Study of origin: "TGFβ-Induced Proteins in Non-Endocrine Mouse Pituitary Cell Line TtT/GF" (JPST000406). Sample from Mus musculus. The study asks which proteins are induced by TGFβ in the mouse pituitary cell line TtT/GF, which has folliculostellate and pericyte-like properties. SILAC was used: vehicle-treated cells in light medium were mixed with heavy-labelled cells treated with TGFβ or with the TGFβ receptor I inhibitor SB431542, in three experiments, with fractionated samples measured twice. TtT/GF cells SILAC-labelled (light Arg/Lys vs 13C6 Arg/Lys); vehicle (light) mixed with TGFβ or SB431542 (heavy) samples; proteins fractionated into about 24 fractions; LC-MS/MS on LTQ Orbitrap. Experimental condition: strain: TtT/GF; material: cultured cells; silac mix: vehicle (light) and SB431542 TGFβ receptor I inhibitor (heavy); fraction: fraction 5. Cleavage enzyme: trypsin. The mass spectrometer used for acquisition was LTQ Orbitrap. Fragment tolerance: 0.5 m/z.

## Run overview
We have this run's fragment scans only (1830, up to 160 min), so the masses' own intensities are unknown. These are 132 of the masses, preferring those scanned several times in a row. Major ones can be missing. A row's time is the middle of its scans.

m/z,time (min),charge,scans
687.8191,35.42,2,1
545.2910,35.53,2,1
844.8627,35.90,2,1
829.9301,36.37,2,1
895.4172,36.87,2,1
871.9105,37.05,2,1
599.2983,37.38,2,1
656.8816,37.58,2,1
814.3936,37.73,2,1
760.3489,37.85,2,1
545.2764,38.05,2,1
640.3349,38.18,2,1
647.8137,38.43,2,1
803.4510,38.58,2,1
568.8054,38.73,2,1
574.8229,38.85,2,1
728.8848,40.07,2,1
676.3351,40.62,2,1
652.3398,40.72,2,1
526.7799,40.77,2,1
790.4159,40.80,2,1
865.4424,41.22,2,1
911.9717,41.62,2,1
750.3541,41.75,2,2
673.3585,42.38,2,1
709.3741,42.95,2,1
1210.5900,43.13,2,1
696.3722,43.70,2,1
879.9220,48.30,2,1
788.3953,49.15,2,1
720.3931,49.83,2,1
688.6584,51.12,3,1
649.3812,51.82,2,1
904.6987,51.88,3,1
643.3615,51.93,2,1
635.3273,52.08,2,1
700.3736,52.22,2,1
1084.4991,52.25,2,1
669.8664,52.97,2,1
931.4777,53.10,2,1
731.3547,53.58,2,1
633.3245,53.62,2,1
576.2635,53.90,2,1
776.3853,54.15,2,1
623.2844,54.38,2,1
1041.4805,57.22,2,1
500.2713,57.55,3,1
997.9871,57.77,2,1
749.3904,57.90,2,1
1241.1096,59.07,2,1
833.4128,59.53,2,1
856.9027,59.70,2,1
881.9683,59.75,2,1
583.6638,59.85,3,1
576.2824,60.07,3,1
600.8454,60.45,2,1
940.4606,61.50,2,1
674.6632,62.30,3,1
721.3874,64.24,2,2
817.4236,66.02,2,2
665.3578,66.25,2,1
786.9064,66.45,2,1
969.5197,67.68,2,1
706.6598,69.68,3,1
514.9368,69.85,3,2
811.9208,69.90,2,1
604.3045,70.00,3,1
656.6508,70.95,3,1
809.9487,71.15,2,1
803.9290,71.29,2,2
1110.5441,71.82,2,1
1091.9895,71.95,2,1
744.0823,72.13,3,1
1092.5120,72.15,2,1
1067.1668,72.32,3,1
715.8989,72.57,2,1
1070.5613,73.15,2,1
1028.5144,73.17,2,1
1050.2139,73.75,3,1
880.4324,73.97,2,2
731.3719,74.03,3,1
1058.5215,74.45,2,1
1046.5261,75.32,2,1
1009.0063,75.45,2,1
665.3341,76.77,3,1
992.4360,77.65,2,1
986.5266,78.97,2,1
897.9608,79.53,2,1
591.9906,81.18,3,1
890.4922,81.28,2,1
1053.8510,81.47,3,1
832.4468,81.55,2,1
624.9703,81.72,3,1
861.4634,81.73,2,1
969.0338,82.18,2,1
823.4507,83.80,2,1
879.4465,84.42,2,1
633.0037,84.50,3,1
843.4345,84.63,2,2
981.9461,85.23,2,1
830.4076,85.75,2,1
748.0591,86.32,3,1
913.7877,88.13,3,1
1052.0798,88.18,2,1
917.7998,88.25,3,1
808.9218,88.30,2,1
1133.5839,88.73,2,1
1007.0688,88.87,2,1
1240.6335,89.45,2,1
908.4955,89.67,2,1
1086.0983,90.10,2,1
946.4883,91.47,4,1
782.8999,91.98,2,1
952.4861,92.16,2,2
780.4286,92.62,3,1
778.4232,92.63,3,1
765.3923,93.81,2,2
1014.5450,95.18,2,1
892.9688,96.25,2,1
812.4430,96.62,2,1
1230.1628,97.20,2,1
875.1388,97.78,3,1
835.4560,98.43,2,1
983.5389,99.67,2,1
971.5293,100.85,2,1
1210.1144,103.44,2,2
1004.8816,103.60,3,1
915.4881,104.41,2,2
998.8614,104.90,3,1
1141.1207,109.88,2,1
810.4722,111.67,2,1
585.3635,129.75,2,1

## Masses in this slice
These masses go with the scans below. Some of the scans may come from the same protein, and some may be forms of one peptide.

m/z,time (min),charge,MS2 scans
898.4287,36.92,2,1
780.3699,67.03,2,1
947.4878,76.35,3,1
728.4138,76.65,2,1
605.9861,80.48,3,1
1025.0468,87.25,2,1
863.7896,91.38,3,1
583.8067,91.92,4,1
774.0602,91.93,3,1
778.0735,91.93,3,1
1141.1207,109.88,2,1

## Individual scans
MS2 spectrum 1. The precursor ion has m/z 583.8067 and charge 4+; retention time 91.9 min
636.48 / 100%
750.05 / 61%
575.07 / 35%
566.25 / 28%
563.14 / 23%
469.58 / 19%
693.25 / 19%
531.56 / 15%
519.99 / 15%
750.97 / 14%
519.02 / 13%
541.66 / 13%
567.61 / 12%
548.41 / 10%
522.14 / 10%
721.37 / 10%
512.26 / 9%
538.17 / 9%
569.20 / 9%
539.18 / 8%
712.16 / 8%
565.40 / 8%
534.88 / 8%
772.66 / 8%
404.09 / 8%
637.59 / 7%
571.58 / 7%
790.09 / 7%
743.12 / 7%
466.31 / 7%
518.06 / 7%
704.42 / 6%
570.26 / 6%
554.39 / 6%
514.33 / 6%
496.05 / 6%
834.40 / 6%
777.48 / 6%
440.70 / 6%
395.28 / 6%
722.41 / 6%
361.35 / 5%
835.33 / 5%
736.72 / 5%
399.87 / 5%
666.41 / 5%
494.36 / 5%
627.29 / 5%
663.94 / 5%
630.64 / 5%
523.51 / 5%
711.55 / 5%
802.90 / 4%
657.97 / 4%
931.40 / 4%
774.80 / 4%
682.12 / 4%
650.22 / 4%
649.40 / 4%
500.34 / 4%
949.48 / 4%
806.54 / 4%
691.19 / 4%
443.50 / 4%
Call: QDK(+6.02)DDIINIFSVASGHLYER(+6.02) 0.85
Protein: UDP-glucose:glycoprotein glucosyltransferase 1 (Uggt1, Q6P5E4)
Fragment assignments: 563.14 [y10++], 636.48 [y11++], 750.05 [y13++], 538.17 [y14+++], 721.37 [b6], 834.40 [b7], 531.56 [b9++], 693.25 [y12++ or a6], 722.41 [b6 13C]

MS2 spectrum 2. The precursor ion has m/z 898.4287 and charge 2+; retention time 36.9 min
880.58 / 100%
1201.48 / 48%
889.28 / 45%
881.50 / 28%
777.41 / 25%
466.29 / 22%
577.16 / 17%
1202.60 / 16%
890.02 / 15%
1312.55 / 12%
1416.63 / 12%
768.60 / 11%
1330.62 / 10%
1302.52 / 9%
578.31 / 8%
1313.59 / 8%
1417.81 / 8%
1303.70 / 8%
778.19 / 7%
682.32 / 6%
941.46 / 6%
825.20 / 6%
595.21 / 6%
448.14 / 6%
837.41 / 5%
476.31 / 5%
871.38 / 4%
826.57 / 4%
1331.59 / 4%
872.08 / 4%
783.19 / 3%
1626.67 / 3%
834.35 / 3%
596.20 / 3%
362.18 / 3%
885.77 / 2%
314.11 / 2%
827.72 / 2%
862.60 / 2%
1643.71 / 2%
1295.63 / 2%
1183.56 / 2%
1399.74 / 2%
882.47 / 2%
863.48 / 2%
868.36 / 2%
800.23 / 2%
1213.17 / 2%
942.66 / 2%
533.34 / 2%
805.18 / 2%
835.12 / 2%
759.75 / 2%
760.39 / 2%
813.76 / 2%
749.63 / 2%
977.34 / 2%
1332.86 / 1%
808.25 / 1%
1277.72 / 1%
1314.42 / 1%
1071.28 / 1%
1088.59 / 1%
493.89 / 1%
Call: ELHNTPYGTTSEPSEK(+6.02) 0.99
Protein: BTB/POZ domain-containing protein KCTD5 (Kctd5, Q8VC57)
Fragment assignments: 466.29 [y4], 682.32 [y6], 783.19 [y7], 941.46 [y9], 1201.48 [y11], 1302.52 [y12], 1416.63 [y13], 777.41 [y14++], 834.35 [y15++], 1330.62 [b12], 1643.71 [b15], 768.60 [y14-H2O++], 362.18 [b3-H2O], 476.31 [b4-H2O], 837.41 [b7-H2O], 1312.55 [b12-H2O], 1626.67 [b15-NH3], 577.16 [b5-H2O or y5-H2O], 889.28 [p-H2O++], 942.66 [y9 13C], 1202.60 [y11 13C], 1303.70 [y12 13C], 1313.59 [b12-H2O 13C], 1331.59 [b12 13C], 1417.81 [y13 13C]

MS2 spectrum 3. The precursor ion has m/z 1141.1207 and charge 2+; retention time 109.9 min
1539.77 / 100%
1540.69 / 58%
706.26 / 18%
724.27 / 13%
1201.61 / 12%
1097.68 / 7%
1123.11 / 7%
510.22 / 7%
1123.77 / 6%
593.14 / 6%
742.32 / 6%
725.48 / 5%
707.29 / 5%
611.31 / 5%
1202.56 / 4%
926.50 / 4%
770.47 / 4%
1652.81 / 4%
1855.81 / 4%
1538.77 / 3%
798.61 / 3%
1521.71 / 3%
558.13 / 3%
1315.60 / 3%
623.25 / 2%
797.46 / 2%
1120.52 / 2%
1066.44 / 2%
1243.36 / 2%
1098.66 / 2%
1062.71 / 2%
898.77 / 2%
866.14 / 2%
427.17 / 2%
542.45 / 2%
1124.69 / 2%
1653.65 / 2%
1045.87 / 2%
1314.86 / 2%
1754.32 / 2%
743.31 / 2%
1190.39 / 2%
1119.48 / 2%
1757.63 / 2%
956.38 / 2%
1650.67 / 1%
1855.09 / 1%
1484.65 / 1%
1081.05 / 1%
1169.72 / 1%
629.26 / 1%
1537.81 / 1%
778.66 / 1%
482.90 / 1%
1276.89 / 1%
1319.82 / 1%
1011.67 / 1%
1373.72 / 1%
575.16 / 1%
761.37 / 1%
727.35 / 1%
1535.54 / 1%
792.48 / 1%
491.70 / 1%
Call: SLLLTTIPQIGSMEWSETLR(+6.02) 0.99
Protein: S-methyl-5'-thioadenosine phosphorylase (Mtap, Q9CQ65)
Fragment assignments: 797.46 [y6], 926.50 [y7], 1201.61 [y10], 1539.77 [y13], 770.47 [y13++], 1097.68 [y19++], 742.32 [b7], 1521.71 [y13-H2O], 510.22 [b5-H2O], 724.27 [b7-H2O], 1062.71 [b10-H2O], 1120.52 [b11-NH3], 743.31 [b7 13C], 1202.56 [y10 13C], 1540.69 [y13 13C]

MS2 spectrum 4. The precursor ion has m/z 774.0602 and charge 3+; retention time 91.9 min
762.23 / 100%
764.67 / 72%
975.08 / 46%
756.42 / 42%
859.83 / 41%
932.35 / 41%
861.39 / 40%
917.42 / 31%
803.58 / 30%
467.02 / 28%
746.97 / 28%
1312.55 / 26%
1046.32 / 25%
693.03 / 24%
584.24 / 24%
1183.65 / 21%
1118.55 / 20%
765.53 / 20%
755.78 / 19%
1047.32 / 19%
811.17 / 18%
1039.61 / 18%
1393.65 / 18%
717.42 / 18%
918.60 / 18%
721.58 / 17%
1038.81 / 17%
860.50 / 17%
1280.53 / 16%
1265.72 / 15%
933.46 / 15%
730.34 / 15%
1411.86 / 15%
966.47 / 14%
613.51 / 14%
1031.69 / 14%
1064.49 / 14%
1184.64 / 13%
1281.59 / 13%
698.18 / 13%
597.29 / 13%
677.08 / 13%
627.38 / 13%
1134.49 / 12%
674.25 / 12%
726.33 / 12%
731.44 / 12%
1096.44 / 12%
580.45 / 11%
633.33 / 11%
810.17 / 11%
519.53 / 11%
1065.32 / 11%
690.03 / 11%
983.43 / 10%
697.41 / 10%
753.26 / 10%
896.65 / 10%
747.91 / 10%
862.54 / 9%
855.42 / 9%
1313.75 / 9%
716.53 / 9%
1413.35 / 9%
Call: QDKDDIINIFSVASGHLYER 0.99
Protein: UDP-glucose:glycoprotein glucosyltransferase 1 (Uggt1, Q6P5E4)
Fragment assignments: 580.45 [y4], 717.42 [y5], 861.39 [y7], 932.35 [y8], 1031.69 [y9], 1118.55 [y10], 1265.72 [y11], 633.33 [y11++], 690.03 [y12++], 746.97 [y13++], 803.58 [y14++], 859.83 [y15++], 917.42 [y16++], 975.08 [y17++], 1096.44 [y19++], 730.34 [b13++], 756.42 [y6-H2O], 584.24 [b5-H2O], 698.18 [b6-NH3], 467.02 [y3 or y8++], 862.54 [y7 13C], 933.46 [y8 13C]

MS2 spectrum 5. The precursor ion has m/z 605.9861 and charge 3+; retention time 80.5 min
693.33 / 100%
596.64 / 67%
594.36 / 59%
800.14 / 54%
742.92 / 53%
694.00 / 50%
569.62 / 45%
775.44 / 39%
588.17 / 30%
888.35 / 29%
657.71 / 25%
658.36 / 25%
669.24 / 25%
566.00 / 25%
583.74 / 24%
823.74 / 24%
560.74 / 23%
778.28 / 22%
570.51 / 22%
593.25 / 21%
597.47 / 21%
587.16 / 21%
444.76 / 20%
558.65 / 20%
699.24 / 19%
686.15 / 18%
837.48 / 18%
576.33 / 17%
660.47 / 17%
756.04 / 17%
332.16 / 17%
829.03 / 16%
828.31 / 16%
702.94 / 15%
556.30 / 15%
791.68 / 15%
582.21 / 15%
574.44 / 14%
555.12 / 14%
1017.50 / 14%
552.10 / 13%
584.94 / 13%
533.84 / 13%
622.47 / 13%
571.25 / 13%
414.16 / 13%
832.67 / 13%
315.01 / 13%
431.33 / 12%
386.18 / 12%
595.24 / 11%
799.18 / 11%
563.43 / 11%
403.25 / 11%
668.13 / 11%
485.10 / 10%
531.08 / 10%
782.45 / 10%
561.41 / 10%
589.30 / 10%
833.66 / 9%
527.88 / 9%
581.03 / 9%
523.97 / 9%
Call: C(+57.02)GNVAAILELDEHLQK(+6.02) 0.99
Protein: Serine/threonine-protein phosphatase 4 catalytic subunit (Ppp4c, P97470)
Fragment assignments: 660.47 [y5], 775.44 [y6], 888.35 [y7], 1017.50 [y8], 566.00 [y9++], 622.47 [y10++], 693.33 [y12++], 742.92 [y13++], 800.14 [y14++], 332.16 [b3], 832.67 [b15++], 414.16 [b4-NH3], 658.36 [y11++ or a7]

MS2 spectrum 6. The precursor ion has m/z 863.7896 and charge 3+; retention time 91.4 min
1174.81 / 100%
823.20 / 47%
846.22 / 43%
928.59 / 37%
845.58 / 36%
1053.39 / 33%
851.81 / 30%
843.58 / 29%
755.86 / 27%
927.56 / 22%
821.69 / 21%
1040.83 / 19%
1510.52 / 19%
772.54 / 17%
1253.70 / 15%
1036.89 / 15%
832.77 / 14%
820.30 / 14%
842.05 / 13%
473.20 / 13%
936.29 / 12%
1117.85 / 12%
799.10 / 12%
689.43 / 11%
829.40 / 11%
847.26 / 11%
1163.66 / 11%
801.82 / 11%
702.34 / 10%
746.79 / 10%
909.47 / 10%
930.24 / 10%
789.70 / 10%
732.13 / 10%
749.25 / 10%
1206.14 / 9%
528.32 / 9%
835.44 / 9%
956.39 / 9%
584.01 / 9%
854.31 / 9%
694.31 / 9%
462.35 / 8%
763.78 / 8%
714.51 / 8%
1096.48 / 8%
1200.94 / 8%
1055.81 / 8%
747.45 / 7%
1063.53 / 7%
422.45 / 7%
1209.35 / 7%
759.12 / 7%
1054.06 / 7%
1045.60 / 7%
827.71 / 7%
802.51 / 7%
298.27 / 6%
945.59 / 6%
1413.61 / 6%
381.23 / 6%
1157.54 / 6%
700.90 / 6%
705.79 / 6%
Call: QLLESFQVK(+6.02)PC(+57.02)PEAISEVFNNK(+6.02) 0.99
Protein: CD9 antigen (Cd9, P40240)
Fragment assignments: 381.23 [y3], 528.32 [y4], 843.58 [y7], 422.45 [y7++], 956.39 [y8], 1253.70 [y11], 1413.61 [y12], 1510.52 [y13], 755.86 [y13++], 823.20 [y14++], 936.29 [y16++], 1053.39 [y18++], 1117.85 [y19++], 1174.81 [y20++], 846.22 [b7], 945.59 [b8], 746.79 [y13-H2O++], 829.40 [b7-NH3], 927.56 [y16-H2O++ or b8-H2O], 847.26 [b7 13C]

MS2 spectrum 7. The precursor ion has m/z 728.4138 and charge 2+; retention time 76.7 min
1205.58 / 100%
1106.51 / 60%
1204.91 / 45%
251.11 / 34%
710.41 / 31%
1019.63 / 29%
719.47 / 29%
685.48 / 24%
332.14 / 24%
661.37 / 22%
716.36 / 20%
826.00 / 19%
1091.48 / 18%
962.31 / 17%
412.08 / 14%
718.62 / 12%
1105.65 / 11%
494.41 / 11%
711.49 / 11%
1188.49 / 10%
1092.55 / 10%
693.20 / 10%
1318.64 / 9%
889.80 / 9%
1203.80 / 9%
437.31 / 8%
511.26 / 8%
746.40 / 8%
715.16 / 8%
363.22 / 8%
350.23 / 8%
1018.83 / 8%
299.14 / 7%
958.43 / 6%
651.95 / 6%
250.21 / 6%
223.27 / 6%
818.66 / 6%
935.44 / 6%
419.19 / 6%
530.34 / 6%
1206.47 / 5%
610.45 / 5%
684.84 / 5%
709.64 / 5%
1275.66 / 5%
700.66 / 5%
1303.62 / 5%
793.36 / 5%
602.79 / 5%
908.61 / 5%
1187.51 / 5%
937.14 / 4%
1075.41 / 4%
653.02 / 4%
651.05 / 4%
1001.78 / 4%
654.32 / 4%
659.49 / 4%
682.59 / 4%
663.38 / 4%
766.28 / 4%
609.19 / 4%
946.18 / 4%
Call: HLVSPEALDLLDK(+6.02) 0.99
Protein: Casein kinase II subunit alpha' (Csnk2a2, O54833)
Fragment assignments: 494.41 [y4], 609.19 [y5], 793.36 [y7], 1019.63 [y9], 1106.51 [y10], 1205.58 [y11], 1318.64 [y12], 251.11 [b2], 350.23 [b3], 437.31 [b4], 663.38 [b6], 962.31 [b9], 1075.41 [b10], 1188.49 [b11], 1303.62 [b12], 250.21 [y2-H2O], 363.22 [y3-H2O], 1187.51 [y11-H2O], 332.14 [b3-H2O], 419.19 [b4-H2O], 716.36 [b7-H2O], 1275.66 [a12], 719.47 [p-H2O++], 1206.47 [y11 13C]

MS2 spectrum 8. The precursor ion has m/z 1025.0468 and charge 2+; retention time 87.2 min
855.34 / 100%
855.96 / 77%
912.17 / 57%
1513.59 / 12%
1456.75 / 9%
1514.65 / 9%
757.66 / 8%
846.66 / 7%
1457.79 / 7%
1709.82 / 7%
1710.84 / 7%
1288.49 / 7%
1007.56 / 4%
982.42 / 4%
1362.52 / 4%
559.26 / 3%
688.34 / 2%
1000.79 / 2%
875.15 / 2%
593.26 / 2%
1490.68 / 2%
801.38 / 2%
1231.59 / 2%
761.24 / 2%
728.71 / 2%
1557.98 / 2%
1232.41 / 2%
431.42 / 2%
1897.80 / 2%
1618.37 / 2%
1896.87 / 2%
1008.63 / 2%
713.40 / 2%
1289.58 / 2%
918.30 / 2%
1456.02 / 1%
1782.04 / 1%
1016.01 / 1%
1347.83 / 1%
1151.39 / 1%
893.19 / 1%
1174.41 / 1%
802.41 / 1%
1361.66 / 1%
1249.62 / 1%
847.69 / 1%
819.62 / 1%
Call: LILPVGPAGGNQMLEQYDK(+6.02) 0.99
Protein: Protein-L-isoaspartate(D-aspartate) O-methyltransferase (Pcmt1, P23506)
Fragment assignments: 559.26 [y4], 688.34 [y5], 801.38 [y6], 1288.49 [y11], 1456.75 [y13], 1513.59 [y14], 757.66 [y14++], 1709.82 [y16], 855.34 [y16++], 912.17 [y17++], 593.26 [b6], 1361.66 [b14], 1490.68 [b15], 1896.87 [b18], 802.41 [y6 13C], 1289.58 [y11 13C], 1457.79 [y13 13C], 1514.65 [y14 13C], 1710.84 [y16 13C], 1897.80 [b18 13C]

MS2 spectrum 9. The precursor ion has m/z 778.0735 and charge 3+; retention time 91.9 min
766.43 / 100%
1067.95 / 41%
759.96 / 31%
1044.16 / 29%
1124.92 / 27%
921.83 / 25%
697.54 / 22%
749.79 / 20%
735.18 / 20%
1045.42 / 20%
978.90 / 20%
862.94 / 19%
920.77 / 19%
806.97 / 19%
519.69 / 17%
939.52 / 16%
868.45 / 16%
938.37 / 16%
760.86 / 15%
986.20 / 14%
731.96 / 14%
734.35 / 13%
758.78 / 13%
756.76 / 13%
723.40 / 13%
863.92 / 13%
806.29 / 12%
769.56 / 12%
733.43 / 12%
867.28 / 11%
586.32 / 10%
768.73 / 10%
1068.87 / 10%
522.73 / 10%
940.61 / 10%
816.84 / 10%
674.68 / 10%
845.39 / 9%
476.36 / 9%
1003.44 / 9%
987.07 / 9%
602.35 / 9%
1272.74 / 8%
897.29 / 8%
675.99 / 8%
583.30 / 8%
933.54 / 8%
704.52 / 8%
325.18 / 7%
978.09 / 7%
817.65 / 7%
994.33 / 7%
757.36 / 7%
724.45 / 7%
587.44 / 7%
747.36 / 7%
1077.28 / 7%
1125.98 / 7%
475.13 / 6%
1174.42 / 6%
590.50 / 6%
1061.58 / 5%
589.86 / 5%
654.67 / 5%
Call: QDK(+6.02)DDIINIFSVASGHLYER(+6.02) 0.99
Protein: UDP-glucose:glycoprotein glucosyltransferase 1 (Uggt1, Q6P5E4)
Fragment assignments: 586.32 [y4], 723.40 [y5], 867.28 [y7], 938.37 [y8], 749.79 [y13++], 862.94 [y15++], 920.77 [y16++], 978.09 [y17++], 1045.42 [y18++], 1061.58 [b9], 733.43 [b13++], 583.30 [b16+++], 806.29 [y14++ or a7], 1067.95 [b19-H2O++ or b19-NH3++], 724.45 [y5 13C]

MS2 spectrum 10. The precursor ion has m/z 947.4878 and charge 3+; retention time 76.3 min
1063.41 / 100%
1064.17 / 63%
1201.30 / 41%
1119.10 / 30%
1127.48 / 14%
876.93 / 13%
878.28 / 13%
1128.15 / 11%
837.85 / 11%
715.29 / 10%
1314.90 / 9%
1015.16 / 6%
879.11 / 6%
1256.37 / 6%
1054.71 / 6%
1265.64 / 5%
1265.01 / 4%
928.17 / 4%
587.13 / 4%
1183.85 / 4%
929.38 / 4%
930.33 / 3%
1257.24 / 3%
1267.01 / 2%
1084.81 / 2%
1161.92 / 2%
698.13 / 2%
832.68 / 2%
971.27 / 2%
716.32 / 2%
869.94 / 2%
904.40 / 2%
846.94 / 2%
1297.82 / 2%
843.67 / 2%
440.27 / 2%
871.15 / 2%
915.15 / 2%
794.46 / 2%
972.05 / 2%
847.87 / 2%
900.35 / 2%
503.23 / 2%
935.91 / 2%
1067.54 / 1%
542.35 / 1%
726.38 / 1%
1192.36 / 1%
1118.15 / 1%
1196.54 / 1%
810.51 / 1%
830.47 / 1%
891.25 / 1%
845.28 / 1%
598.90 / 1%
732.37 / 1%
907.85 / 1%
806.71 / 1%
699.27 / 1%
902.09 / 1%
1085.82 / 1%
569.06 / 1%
Call: VIVQFQPSSVPDEWGTTQDGQTR(+6.02)PR(+6.02) 0.90
Protein: SEC23-interacting protein (Sec23ip, Q6NZC7)
Fragment assignments: 878.28 [y15++], 1015.16 [y18++], 1063.41 [y19++], 1127.48 [y20++], 1265.01 [y22++], 1314.90 [y23++], 715.29 [b6], 1054.71 [y19-H2O++], 837.85 [y22-H2O+++], 876.93 [y23+++ or b16-H2O++], 1201.30 [y21++ or b22++], 716.32 [b6 13C]

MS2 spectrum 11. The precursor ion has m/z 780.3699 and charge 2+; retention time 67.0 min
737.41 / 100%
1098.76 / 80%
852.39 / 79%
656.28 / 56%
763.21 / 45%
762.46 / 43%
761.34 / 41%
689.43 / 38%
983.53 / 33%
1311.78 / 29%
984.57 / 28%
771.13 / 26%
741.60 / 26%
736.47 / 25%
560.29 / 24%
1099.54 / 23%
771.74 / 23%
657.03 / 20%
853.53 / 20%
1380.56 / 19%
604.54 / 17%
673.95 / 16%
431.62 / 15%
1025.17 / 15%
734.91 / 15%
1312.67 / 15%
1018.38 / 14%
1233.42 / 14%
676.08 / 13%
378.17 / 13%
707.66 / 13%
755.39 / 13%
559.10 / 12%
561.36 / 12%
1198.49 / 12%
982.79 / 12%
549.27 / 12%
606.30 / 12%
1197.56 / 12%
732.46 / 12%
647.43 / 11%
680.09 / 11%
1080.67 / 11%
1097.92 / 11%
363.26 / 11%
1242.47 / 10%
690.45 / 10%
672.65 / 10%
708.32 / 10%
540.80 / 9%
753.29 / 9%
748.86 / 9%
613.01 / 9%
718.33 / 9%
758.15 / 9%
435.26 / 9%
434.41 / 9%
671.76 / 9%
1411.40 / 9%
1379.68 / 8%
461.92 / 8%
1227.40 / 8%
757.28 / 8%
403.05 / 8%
Call: TFNVDMYEEIHR(+6.02) 0.99
Protein: COP9 signalosome complex subunit 1 (Gps1, Q99LD4)
Fragment assignments: 689.43 [y5], 852.39 [y6], 983.53 [y7], 1098.76 [y8], 1197.56 [y9], 1311.78 [y10], 656.28 [y10++], 363.26 [b3], 708.32 [b6], 1242.47 [b10], 1379.68 [b11], 434.41 [a4], 549.27 [a5], 560.29 [y4 or b5-NH3], 771.74 [p-H2O++], 690.45 [y5 13C], 853.53 [y6 13C], 1312.67 [y10 13C]

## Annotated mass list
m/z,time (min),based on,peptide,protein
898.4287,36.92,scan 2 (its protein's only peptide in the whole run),ELHNTPYGTTSEPSEK(+6.02),Kctd5 (rests on one peptide)
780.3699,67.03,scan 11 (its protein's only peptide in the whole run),TFNVDMYEEIHR(+6.02),Gps1 (rests on one peptide)
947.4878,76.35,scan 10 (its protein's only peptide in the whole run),VIVQFQPSSVPDEWGTTQDGQTR(+6.02)PR(+6.02),Sec23ip (rests on one peptide)
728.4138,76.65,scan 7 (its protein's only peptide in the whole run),HLVSPEALDLLDK(+6.02),Csnk2a2 (rests on one peptide)
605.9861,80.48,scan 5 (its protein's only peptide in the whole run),C(+57.02)GNVAAILELDEHLQK(+6.02),Ppp4c (rests on one peptide)
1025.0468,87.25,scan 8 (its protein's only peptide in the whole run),LILPVGPAGGNQMLEQYDK(+6.02),Pcmt1 (rests on one peptide)
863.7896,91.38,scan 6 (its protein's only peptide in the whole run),QLLESFQVK(+6.02)PC(+57.02)PEAISEVFNNK(+6.02),Cd9 (rests on one peptide)
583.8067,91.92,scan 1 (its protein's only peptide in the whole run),QDK(+6.02)DDIINIFSVASGHLYER(+6.02),Uggt1 (rests on one peptide)
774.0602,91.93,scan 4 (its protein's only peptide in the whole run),QDKDDIINIFSVASGHLYER,Uggt1 (rests on one peptide)
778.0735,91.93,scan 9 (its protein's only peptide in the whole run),QDK(+6.02)DDIINIFSVASGHLYER(+6.02),Uggt1 (rests on one peptide)
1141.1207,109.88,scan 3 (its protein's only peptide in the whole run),SLLLTTIPQIGSMEWSETLR(+6.02),Mtap (rests on one peptide)